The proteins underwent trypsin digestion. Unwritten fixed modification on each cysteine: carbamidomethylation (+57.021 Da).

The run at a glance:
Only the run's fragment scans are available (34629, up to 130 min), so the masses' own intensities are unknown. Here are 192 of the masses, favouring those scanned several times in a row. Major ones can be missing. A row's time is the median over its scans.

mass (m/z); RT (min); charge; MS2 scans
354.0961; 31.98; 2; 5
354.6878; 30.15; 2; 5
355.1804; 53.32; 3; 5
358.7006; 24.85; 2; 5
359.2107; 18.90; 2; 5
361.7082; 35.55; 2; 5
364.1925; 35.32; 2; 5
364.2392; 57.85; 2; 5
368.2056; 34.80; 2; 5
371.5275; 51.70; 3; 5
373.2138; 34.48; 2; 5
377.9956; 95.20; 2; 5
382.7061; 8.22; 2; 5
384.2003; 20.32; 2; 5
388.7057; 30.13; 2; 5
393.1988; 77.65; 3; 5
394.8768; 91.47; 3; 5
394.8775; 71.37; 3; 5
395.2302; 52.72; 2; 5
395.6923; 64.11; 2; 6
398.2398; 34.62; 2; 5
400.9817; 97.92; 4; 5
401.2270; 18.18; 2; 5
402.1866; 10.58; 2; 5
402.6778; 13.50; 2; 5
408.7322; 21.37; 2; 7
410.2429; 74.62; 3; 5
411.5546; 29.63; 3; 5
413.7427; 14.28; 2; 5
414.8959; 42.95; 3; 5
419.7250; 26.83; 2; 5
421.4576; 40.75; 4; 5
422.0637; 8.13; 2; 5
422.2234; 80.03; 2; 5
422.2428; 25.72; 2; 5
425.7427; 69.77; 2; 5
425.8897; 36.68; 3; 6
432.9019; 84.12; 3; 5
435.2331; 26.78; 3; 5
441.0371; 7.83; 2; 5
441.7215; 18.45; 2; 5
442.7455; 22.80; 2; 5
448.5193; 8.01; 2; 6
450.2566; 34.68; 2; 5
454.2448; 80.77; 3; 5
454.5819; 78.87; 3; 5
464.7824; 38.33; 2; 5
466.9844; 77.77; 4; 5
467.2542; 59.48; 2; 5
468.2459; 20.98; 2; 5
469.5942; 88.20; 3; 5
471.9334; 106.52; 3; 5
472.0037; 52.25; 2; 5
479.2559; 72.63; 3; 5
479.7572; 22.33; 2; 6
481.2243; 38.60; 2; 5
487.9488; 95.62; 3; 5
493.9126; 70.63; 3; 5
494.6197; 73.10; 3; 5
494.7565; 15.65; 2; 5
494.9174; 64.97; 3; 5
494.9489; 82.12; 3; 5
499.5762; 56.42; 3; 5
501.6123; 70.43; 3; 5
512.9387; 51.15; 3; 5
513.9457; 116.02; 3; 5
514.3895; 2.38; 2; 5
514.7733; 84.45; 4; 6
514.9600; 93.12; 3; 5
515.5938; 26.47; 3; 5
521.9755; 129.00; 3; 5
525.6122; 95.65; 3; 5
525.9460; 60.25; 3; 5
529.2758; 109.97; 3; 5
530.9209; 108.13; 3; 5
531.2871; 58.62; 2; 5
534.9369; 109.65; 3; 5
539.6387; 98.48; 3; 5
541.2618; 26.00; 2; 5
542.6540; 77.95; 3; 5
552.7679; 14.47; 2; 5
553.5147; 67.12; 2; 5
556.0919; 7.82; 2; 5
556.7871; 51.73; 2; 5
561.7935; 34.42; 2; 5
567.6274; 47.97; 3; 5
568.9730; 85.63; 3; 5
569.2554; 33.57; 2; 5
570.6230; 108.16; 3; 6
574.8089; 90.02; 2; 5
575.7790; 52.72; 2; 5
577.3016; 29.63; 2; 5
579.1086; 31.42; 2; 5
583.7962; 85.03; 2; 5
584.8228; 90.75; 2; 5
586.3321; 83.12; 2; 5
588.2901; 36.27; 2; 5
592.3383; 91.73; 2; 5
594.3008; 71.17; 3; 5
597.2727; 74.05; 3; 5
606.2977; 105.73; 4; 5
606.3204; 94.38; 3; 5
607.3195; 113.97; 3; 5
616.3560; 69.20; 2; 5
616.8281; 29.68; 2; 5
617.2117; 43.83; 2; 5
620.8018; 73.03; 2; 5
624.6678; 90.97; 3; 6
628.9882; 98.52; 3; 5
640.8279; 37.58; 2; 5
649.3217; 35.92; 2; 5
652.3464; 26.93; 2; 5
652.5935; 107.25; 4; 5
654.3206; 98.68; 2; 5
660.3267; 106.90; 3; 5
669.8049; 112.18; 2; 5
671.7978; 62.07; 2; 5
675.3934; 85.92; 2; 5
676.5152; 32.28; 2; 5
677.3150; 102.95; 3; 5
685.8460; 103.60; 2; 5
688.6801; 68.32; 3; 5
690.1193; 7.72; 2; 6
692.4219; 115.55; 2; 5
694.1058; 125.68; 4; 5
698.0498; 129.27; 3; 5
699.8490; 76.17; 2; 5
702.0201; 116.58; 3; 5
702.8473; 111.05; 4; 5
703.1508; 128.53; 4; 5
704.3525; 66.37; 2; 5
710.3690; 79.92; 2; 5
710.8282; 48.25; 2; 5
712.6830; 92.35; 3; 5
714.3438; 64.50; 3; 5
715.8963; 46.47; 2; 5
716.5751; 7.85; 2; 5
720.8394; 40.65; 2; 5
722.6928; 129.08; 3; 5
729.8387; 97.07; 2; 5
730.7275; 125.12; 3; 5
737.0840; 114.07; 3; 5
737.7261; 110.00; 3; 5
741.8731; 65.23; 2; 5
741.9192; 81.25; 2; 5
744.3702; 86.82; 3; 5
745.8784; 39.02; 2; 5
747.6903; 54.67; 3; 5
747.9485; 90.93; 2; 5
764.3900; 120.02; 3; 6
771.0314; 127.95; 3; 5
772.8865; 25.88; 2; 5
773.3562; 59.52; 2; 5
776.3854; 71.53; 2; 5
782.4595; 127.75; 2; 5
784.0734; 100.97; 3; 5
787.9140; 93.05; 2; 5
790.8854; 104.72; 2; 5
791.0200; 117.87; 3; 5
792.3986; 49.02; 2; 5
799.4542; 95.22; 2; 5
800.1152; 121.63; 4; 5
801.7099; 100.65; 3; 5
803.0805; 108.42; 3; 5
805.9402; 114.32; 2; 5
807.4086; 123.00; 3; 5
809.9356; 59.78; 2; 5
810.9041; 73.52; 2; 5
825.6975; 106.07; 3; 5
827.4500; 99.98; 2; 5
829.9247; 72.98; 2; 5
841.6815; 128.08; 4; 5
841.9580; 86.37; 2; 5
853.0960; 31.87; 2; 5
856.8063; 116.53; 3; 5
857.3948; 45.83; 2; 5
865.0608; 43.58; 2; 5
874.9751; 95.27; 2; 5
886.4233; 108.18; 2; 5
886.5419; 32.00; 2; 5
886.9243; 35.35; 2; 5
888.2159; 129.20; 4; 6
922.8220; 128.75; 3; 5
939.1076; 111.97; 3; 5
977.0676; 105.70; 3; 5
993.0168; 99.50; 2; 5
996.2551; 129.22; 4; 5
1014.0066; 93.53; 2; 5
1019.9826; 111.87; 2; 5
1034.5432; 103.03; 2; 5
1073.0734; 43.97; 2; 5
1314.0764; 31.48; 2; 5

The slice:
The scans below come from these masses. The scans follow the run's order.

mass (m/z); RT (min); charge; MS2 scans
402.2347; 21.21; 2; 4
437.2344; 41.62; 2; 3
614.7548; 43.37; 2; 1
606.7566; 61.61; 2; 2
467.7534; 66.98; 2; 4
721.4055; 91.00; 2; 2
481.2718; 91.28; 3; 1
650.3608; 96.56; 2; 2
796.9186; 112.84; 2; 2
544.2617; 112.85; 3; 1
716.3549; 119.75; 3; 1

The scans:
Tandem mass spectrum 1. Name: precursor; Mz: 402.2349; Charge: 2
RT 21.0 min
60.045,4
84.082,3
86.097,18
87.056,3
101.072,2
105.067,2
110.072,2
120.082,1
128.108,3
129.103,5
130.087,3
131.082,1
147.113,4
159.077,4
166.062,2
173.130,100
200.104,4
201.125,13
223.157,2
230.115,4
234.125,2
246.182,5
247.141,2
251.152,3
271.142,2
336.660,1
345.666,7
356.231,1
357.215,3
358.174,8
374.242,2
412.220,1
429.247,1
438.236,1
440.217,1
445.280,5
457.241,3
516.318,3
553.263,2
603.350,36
Candidate peptides:
- SISAAQVK	very strong, 99%
Peaks accounted for: 147.113 [y1]; 246.182 [y2]; 374.242 [y3]; 445.280 [y4]; 516.318 [y5]; 603.350 [y6]; 201.125 [b2]; 129.103 [y1-H2O]; 130.087 [y1-NH3]; 356.231 [y3-H2O]; 357.215 [y3-NH3]; 412.220 [b5-H2O]; 60.045 [a1]; 173.130 [a2]; 131.082 [int(SA-CO)]; 159.077 [int(SA)]; 200.104 [int(AQ)]; 230.115 [int(SAA)]; 271.142 [int(AAQ)]; 358.174 [int(SAAQ)]; 84.082 [Imm-K-NH3]; 86.097 [Imm-L/I]; 101.072 [Imm-Q]

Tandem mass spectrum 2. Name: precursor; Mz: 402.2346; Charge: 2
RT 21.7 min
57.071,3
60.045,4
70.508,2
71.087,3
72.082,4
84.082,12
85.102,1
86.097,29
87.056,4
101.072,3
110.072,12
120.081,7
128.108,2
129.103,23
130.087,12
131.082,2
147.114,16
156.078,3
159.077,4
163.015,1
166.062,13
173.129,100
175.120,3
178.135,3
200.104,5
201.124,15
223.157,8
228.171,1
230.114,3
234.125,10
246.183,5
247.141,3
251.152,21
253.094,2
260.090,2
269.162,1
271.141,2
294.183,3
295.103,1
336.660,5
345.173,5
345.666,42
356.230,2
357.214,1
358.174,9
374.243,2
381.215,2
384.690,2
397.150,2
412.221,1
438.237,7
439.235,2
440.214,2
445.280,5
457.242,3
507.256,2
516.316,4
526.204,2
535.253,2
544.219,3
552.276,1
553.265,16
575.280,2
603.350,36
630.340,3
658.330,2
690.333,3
Same precursor as scan 1. Recurring here: scan 1's b2, y1, y2, y3, y4, y5 and y6.
Candidate peptides:
- SISAAQVK	very strong, 99%
Peaks accounted for: 147.114 [y1]; 246.183 [y2]; 374.243 [y3]; 445.280 [y4]; 516.316 [y5]; 603.350 [y6]; 201.124 [b2]; 129.103 [y1-H2O]; 130.087 [y1-NH3]; 228.171 [y2-H2O]; 356.230 [y3-H2O]; 357.214 [y3-NH3]; 412.221 [b5-H2O]; 60.045 [a1]; 173.129 [a2]; 131.082 [int(SA-CO)]; 159.077 [int(SA)]; 200.104 [int(AQ)]; 230.114 [int(SAA)]; 271.141 [int(AAQ)]; 358.174 [int(SAAQ)]; 72.082 [Imm-V]; 84.082 [Imm-K-NH3]; 86.097 [Imm-L/I]; 101.072 [Imm-Q]

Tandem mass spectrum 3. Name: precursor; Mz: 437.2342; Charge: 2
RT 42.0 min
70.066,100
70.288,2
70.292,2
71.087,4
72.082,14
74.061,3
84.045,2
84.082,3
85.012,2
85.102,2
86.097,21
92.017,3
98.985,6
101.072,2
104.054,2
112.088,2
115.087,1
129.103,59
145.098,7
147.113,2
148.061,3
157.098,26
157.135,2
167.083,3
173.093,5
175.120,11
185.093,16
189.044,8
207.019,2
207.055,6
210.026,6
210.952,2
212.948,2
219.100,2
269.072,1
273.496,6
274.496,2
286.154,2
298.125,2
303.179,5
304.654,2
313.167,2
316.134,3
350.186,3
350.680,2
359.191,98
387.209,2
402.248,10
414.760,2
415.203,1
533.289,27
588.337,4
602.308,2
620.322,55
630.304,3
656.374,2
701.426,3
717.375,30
Candidate peptides:
- GVPSMVQR	very strong, 99%
Peaks accounted for: 175.120 [y1]; 303.179 [y2]; 402.248 [y3]; 533.289 [y4]; 620.322 [y5]; 717.375 [y6]; 359.191 [y6 2+]; 157.098 [b2]; 286.154 [y2-NH3]; 602.308 [y5-H2O]; 350.186 [y6-H2O 2+]; 350.680 [y6-NH3 2+]; 129.103 [a2]; 167.083 [int(PS-H2O)]; 185.093 [int(PS)]; 298.125 [int(PSM-H2O)]; 316.134 [int(PSM)]; 415.203 [int(VPSM)]; 70.066 [Imm-P]; 72.082 [Imm-V]; 84.045 [Imm-Q-NH3]; 101.072 [Imm-Q]; 104.054 [Imm-M]; 112.088 [Imm-R-NH3]

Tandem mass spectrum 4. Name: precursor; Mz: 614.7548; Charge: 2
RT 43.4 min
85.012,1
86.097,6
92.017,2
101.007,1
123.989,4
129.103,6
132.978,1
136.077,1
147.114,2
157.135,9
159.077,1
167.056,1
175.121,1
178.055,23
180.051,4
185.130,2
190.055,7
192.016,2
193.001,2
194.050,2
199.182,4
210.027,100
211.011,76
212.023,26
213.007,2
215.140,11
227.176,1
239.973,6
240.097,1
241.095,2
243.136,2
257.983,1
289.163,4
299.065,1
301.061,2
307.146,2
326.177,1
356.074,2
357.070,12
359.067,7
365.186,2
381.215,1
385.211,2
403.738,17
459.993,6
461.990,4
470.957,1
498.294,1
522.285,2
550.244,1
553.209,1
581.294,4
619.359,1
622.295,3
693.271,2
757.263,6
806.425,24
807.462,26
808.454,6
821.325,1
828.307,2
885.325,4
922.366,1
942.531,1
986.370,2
Candidate peptides:
- ELTGAGM(+15.99)MDCK	moderate, 80%
- ELTGAGMM(+15.99)DCK	very weak, 10%
The peaks do not settle the modification site.
Fragments explained for the leading candidate: 147.114 [y1]; 307.146 [y2]; 553.209 [y4]; 757.263 [y6]; 828.307 [y7]; 885.325 [y8]; 986.370 [y9]; 243.136 [b2]; 922.366 [b9]; 129.103 [y1-H2O]; 693.271 [y6-CH4SO]; 821.325 [y8-CH4SO]; 326.177 [b3-H2O]; 215.140 [a2]; 86.097 [Imm-L/I]

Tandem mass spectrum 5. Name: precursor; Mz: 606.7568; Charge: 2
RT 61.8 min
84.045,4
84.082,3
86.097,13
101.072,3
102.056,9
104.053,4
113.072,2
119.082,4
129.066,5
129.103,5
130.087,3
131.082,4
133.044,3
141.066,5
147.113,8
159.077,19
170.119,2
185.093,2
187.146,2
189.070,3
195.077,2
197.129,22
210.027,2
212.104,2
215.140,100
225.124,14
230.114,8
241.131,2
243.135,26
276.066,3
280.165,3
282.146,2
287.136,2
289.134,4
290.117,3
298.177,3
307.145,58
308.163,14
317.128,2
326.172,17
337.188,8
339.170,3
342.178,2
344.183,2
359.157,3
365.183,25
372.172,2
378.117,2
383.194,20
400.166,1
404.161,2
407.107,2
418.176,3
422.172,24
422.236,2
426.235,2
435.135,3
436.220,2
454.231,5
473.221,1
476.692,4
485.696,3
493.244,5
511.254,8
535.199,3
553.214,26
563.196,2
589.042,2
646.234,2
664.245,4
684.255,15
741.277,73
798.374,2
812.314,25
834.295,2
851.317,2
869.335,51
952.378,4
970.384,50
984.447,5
Candidate peptides:
- ELTGAGMMDCK	very strong, 99%
Peaks accounted for: 147.113 [y1]; 307.145 [y2]; 422.172 [y3]; 553.214 [y4]; 684.255 [y5]; 741.277 [y6]; 812.314 [y7]; 869.335 [y8]; 970.384 [y9]; 485.696 [y9 2+]; 243.135 [b2]; 344.183 [b3]; 129.103 [y1-H2O]; 130.087 [y1-NH3]; 289.134 [y2-H2O]; 290.117 [y2-NH3]; 404.161 [y3-H2O]; 535.199 [y4-H2O]; 851.317 [y8-H2O]; 952.378 [y9-H2O]; 476.692 [y9-H2O 2+]; 225.124 [b2-H2O]; 326.172 [b3-H2O]; 383.194 [b4-H2O]; 454.231 [b5-H2O]; 511.254 [b6-H2O]; 102.056 [a1]; 215.140 [a2]; 101.072 [int(GA-CO)]; 129.066 [int(GA)]; 131.082 [int(TG-CO)]; 141.066 [int(TG-H2O)]; 159.077 [int(TG)]; 189.070 [int(GM)]; 212.104 [int(TGA-H2O)]; 230.114 [int(TGA)]; 276.066 [int(DC)]; 287.136 [int(TGAG)]; 317.128 [int(GAGM)]; 378.117 [int(MMD)]; 407.107 [int(MDC)]; 84.045 [Imm-E-H2O]; 84.082 [Imm-K-NH3]; 86.097 [Imm-L/I]; 104.053 [Imm-M]; 133.044 [Imm-C(cam)]

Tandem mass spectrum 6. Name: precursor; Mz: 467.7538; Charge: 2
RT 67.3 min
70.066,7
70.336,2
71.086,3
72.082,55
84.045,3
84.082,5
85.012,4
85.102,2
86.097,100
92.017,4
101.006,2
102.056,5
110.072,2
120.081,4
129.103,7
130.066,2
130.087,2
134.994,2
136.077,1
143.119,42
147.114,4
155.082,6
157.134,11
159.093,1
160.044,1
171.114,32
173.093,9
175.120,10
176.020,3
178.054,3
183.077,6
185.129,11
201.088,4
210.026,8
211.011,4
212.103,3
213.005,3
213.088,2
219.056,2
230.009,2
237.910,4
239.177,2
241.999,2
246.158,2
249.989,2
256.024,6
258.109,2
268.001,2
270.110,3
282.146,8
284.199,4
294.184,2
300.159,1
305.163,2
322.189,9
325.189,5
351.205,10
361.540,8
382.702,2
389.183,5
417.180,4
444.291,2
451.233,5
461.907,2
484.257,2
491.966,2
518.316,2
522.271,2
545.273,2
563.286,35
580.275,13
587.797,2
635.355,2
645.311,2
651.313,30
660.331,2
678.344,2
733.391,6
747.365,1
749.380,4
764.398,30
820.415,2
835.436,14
Candidate peptides:
- VALAEEFR	very strong, 98%
Peaks accounted for: 175.120 [y1]; 322.189 [y2]; 451.233 [y3]; 580.275 [y4]; 651.313 [y5]; 764.398 [y6]; 382.702 [y6 2+]; 835.436 [y7]; 171.114 [b2]; 284.199 [b3]; 305.163 [y2-NH3]; 747.365 [y6-NH3]; 143.119 [a2]; 157.134 [int(AL-CO)]; 185.129 [int(AL)]; 72.082 [Imm-V]; 84.045 [Imm-E-H2O]; 86.097 [Imm-L/I]; 102.056 [Imm-E]; 120.081 [Imm-F]
Likely interfering peptide: EAGLPDGFK, charge 2, m/z 467.24; its peaks: 147.114 [y1]; 201.088 [b2]; 258.109 [b3]; 294.184 [y2]; 351.205 [y3]; 563.286 [y5]; 733.391 [y7]

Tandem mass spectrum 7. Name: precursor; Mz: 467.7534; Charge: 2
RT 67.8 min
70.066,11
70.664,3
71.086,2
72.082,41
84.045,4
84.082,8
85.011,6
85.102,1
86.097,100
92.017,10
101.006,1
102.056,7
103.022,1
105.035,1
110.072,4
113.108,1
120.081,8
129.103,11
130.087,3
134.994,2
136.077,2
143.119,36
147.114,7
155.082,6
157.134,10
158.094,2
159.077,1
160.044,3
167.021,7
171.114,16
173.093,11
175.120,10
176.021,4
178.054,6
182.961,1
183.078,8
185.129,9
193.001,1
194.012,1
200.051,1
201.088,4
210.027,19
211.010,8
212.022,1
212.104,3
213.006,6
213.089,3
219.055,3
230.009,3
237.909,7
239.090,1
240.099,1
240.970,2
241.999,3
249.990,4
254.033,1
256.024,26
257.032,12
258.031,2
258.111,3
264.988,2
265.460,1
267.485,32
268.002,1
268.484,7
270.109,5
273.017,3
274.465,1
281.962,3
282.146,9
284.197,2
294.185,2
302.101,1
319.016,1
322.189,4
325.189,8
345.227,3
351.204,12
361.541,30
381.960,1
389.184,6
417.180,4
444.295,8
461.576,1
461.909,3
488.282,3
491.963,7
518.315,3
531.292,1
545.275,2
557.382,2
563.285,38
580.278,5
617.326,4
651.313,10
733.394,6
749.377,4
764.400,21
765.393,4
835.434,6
Same precursor as scan 6 and at about the same time. Recurring here: that scan's b2, b3, y1, y2, y4, y5, y6 and y7.
Candidate peptides:
- VALAEEFR	very strong, 98%
Peaks accounted for: 175.120 [y1]; 322.189 [y2]; 580.278 [y4]; 651.313 [y5]; 764.400 [y6]; 835.434 [y7]; 171.114 [b2]; 284.197 [b3]; 158.094 [y1-NH3]; 143.119 [a2]; 72.082 [Imm-V]; 84.045 [Imm-E-H2O]; 86.097 [Imm-L/I]; 102.056 [Imm-E]; 120.081 [Imm-F]
Likely interfering peptide: EAGLPDGFK, charge 2, m/z 467.24; its peaks: 147.114 [y1]; 201.088 [b2]; 258.111 [b3]; 294.185 [y2]; 351.204 [y3]; 563.285 [y5]; 733.394 [y7]

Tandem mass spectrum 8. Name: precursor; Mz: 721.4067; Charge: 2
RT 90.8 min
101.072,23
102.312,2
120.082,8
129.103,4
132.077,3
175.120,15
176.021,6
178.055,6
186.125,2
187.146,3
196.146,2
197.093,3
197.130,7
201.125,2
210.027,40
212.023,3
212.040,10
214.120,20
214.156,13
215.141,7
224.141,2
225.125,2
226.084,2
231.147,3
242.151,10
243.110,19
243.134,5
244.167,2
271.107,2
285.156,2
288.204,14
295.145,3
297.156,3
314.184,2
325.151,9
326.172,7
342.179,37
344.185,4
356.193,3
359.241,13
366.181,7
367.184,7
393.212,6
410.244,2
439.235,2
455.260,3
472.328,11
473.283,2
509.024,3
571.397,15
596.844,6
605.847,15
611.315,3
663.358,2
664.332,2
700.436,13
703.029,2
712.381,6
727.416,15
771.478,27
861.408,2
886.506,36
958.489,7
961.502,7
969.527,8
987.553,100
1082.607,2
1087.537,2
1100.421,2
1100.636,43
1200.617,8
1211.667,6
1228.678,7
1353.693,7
Candidate peptides:
- VNQLTDAEVLAIR	very strong, 99%
Peaks accounted for: 175.120 [y1]; 288.204 [y2]; 359.241 [y3]; 472.328 [y4]; 571.397 [y5]; 700.436 [y6]; 771.478 [y7]; 886.506 [y8]; 987.553 [y9]; 1100.636 [y10]; 1228.678 [y11]; 214.120 [b2]; 342.179 [b3]; 455.260 [b4]; 969.527 [y9-H2O]; 1211.667 [y11-NH3]; 605.847 [y11-H2O 2+]; 663.358 [y12-NH3 2+]; 197.093 [b2-NH3]; 325.151 [b3-NH3]; 186.125 [a2]; 314.184 [a3]; 187.146 [int(LT-CO)]; 197.130 [int(LT-H2O)]; 214.156 [int(QL-CO)]; 215.141 [int(LT)]; 242.151 [int(QL)]; 243.110 [int(NQ)]; 356.193 [int(NQL)]; 101.072 [Imm-Q]

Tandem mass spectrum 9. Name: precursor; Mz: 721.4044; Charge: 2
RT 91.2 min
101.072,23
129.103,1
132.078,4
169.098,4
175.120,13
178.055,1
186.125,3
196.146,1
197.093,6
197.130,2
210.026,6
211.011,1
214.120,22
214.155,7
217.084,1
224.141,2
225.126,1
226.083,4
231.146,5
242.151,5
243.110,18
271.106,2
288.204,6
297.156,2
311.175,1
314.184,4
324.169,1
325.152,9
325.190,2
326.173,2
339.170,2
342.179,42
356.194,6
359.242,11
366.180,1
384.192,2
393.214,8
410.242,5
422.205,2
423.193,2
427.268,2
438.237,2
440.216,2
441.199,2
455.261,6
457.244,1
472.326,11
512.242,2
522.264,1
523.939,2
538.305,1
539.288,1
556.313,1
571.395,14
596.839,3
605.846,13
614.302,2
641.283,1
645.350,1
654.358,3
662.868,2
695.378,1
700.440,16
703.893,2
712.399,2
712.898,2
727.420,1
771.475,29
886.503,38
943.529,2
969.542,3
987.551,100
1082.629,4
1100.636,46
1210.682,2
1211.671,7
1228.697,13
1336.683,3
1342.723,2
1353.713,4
Same precursor as scan 8 and at about the same time. Recurring here: that scan's y4, y5, y6, y7, y8, y9, y10 and y11.
Candidate peptides:
- VNQLTDAEVLAIR	very strong, 99%
Peaks accounted for: 175.120 [y1]; 288.204 [y2]; 359.242 [y3]; 472.326 [y4]; 571.395 [y5]; 700.440 [y6]; 771.475 [y7]; 886.503 [y8]; 987.551 [y9]; 1100.636 [y10]; 1228.697 [y11]; 214.120 [b2]; 342.179 [b3]; 455.261 [b4]; 556.313 [b5]; 969.542 [y9-H2O]; 1082.629 [y10-H2O]; 1210.682 [y11-H2O]; 1211.671 [y11-NH3]; 605.846 [y11-H2O 2+]; 662.868 [y12-H2O 2+]; 197.093 [b2-NH3]; 324.169 [b3-H2O]; 325.152 [b3-NH3]; 438.237 [b4-NH3]; 538.305 [b5-H2O]; 539.288 [b5-NH3]; 186.125 [a2]; 314.184 [a3]; 427.268 [a4]; 712.399 [prec-H2O 2+]; 712.898 [prec-NH3 2+]; 214.155 [int(QL-CO)]; 217.084 [int(TD)]; 242.151 [int(QL)]; 243.110 [int(NQ)]; 356.194 [int(NQL)]; 457.244 [int(NQLT)]; 101.072 [Imm-Q]

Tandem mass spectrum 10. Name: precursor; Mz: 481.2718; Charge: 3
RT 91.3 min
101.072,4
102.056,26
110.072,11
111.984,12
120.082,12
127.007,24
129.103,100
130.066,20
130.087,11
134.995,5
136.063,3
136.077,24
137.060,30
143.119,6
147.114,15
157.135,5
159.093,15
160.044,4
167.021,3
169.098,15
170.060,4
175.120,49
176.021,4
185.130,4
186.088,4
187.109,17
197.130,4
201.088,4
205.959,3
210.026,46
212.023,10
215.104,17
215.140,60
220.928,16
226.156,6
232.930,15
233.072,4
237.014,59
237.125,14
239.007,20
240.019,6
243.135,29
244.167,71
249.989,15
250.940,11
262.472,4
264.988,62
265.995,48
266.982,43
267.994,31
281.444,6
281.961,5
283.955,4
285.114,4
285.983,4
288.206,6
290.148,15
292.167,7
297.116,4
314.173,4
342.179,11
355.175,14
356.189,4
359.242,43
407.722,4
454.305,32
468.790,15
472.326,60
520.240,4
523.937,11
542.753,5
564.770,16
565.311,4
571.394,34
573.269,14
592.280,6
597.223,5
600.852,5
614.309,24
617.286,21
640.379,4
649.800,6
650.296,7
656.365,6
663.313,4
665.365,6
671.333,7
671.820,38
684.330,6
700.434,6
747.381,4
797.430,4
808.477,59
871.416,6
Same neutral mass as scan 9, at another charge and at about the same time. Recurring here: scan 9's b3, y1, y2, y3, y4, y5 and y6.
Candidate peptides:
- VNQLTDAEVLAIR	strong, 90%
Peaks accounted for: 175.120 [y1]; 288.206 [y2]; 359.242 [y3]; 472.326 [y4]; 571.394 [y5]; 700.434 [y6]; 342.179 [b3]; 671.333 [b6]; 871.416 [b8]; 101.072 [Imm-Q]; 102.056 [Imm-E]

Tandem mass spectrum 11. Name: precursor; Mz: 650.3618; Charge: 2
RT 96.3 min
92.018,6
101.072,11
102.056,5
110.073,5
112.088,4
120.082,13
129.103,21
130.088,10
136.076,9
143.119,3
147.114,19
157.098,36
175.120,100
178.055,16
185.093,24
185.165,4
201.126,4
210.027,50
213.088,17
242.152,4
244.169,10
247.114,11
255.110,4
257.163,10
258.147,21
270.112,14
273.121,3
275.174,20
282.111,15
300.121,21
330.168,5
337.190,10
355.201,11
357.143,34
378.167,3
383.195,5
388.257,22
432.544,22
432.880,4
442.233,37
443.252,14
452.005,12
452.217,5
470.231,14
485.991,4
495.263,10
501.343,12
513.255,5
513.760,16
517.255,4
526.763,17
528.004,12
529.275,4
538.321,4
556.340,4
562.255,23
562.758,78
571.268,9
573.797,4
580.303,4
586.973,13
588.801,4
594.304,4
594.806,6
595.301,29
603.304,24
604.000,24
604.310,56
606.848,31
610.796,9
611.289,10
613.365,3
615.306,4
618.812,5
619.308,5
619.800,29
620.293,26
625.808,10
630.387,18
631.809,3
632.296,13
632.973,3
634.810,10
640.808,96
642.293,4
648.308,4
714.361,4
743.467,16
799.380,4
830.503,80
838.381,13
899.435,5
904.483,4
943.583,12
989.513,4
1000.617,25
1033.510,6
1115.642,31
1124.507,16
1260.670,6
Candidate peptides:
- SPDGISIELLQK	very weak, 35%
- SPDGISIEILQK	very weak, 30%
- SPDGISIELIQK	very weak, 30%
The I/L forms fit the peaks equally well.
Fragments explained for the leading candidate: 147.114 [y1]; 275.174 [y2]; 388.257 [y3]; 501.343 [y4]; 630.387 [y5]; 743.467 [y6]; 830.503 [y7]; 943.583 [y8]; 1000.617 [y9]; 1115.642 [y10]; 606.848 [y11 2+]; 185.093 [b2]; 300.121 [b3]; 357.143 [b4]; 470.231 [b5]; 799.380 [b8]; 129.103 [y1-H2O]; 130.088 [y1-NH3]; 257.163 [y2-H2O]; 258.147 [y2-NH3]; 613.365 [y5-NH3]; 282.111 [b3-H2O]; 452.217 [b5-H2O]; 157.098 [a2]; 442.233 [a5]; 270.112 [int(PDG)]; 330.168 [int(SIE)]; 383.195 [int(PDGI)]; 443.252 [int(ISIE)]; 101.072 [Imm-Q]; 102.056 [Imm-E]

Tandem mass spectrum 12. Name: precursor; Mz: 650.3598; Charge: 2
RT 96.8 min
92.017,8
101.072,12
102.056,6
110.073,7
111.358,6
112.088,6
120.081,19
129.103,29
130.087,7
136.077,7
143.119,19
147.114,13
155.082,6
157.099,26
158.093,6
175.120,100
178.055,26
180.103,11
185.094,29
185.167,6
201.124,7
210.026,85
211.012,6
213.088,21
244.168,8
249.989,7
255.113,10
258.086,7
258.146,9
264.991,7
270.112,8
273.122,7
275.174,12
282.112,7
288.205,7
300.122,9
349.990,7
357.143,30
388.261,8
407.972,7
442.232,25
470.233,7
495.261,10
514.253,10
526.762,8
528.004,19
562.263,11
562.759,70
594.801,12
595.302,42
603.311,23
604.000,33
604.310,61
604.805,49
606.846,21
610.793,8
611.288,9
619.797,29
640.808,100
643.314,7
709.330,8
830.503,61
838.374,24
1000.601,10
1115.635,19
Candidate peptides:
- SPDGISIELLQK	very weak, 35%
- SPDGISIEILQK	very weak, 30%
- SPDGISIELIQK	very weak, 30%
The I/L forms fit the peaks equally well.
Fragments explained for the leading candidate: 147.114 [y1]; 275.174 [y2]; 388.261 [y3]; 830.503 [y7]; 1000.601 [y9]; 1115.635 [y10]; 606.846 [y11 2+]; 185.094 [b2]; 300.122 [b3]; 357.143 [b4]; 470.233 [b5]; 129.103 [y1-H2O]; 130.087 [y1-NH3]; 258.146 [y2-NH3]; 282.112 [b3-H2O]; 157.099 [a2]; 442.232 [a5]; 270.112 [int(PDG)]; 101.072 [Imm-Q]; 102.056 [Imm-E]

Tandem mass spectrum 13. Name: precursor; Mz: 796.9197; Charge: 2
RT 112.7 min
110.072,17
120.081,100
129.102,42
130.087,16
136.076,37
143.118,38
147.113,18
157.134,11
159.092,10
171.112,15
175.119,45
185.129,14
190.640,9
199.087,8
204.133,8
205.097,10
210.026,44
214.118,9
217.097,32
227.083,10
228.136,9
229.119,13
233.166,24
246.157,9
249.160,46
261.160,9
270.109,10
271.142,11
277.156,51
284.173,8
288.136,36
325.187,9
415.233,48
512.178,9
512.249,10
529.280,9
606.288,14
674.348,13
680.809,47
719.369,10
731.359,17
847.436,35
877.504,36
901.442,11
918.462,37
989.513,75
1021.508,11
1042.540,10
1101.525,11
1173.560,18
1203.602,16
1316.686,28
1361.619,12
Candidate peptides:
- YLLDVAAQLSGSEAR	very strong, 99%
Peaks accounted for: 175.119 [y1]; 246.157 [y2]; 606.288 [y6]; 719.369 [y7]; 847.436 [y8]; 918.462 [y9]; 989.513 [y10]; 1203.602 [y12]; 1316.686 [y13]; 277.156 [b2]; 901.442 [y9-NH3]; 249.160 [a2]; 271.142 [int(AAQ)]; 136.076 [Imm-Y]

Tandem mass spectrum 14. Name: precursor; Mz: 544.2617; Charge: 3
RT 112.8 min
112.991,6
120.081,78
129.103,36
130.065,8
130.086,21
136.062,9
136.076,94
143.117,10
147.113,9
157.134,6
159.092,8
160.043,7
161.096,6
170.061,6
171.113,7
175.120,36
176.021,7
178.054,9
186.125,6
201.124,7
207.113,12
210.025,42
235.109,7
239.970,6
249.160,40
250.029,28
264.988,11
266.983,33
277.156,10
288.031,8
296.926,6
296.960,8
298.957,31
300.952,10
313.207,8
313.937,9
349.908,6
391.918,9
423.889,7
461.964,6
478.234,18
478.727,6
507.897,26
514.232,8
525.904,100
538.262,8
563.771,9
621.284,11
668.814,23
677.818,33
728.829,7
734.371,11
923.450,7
Candidate peptides: none found

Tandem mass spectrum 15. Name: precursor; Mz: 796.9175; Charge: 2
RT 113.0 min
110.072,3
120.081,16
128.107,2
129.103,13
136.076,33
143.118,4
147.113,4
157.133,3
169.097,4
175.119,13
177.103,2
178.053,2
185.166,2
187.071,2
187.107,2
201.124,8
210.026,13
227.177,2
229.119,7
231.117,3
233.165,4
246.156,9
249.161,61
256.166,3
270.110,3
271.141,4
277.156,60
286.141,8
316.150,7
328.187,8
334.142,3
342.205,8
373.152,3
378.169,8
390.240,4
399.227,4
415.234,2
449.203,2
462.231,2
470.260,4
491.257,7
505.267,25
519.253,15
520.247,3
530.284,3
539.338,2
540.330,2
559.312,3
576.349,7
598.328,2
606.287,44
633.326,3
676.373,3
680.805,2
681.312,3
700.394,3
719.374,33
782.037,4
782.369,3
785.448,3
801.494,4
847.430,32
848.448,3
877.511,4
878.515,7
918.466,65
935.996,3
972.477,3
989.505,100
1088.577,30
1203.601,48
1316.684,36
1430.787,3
The same precursor as scan 13 and at about the same time. The peaks in common include that scan's y2, y6, y7, y8, y9, y10, y12 and y13.
Candidate peptides:
- YLLDVAAQLSGSEAR	very strong, 99%
Peaks accounted for: 175.119 [y1]; 246.156 [y2]; 462.231 [y4]; 519.253 [y5]; 606.287 [y6]; 719.374 [y7]; 847.430 [y8]; 918.466 [y9]; 989.505 [y10]; 1088.577 [y11]; 1203.601 [y12]; 1316.684 [y13]; 277.156 [b2]; 390.240 [b3]; 505.267 [b4]; 972.477 [y10-NH3]; 249.161 [a2]; 201.124 [int(LS)]; 227.177 [int(LL)]; 229.119 [int(LD)]; 271.141 [int(AAQ)]; 286.141 [int(DVA)]; 328.187 [int(LDV)]; 342.205 [int(LLD)]; 399.227 [int(LDVA)]; 136.076 [Imm-Y]

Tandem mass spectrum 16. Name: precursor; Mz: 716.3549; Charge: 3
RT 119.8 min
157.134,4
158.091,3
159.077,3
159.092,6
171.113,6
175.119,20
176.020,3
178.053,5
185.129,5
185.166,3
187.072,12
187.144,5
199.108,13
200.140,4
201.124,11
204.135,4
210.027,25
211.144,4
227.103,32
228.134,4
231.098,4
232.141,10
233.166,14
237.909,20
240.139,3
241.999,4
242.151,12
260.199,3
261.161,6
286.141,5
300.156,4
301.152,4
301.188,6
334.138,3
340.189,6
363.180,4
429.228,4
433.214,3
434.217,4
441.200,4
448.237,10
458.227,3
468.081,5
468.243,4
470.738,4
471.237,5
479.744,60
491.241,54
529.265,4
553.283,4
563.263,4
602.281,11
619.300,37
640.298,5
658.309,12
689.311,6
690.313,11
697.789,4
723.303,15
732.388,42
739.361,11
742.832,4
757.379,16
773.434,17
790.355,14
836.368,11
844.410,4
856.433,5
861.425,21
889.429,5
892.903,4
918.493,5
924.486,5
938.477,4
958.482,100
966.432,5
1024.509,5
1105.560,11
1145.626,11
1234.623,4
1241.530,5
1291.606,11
Candidate peptides:
- ADLQTEVVGEFPELQGAMGR	very strong, 99%
Peaks accounted for: 175.119 [y1]; 232.141 [y2]; 363.180 [y3]; 434.217 [y4]; 491.241 [y5]; 619.300 [y6]; 732.388 [y7]; 861.425 [y8]; 958.482 [y9]; 479.744 [y9 2+]; 1105.560 [y10]; 553.283 [y10 2+]; 1291.606 [y12]; 187.072 [b2]; 300.156 [b3]; 529.265 [b5]; 658.309 [b6]; 757.379 [b7]; 856.433 [b8]; 158.091 [y1-NH3]; 602.281 [y6-NH3]; 844.410 [y8-NH3]; 470.738 [y9-H2O 2+]; 471.237 [y9-NH3 2+]; 640.298 [b6-H2O]; 739.361 [b7-H2O]; 1024.509 [b10-H2O]; 159.077 [a2]; 199.108 [int(PE-CO)]; 227.103 [int(PE)]; 231.098 [int(TE)]; 242.151 [int(LQ)]; 286.141 [int(VGE)]; 334.138 [int(GEF)]; 340.189 [int(PEL)]; 458.227 [int(DLQT)]

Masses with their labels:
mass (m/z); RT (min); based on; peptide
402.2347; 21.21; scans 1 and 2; SISAAQVK
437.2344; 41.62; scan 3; GVPSMVQR
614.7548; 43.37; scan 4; ELTGAGM(+15.99)MDCK (site uncertain)
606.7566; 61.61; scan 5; ELTGAGMMDCK
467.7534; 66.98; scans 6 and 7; VALAEEFR
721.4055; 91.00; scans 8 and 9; VNQLTDAEVLAIR
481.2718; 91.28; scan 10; VNQLTDAEVLAIR
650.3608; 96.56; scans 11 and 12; SPDGISIELLQK (I or L uncertain)
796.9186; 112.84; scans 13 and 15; YLLDVAAQLSGSEAR
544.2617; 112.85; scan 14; unassigned
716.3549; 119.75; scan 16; ADLQTEVVGEFPELQGAMGR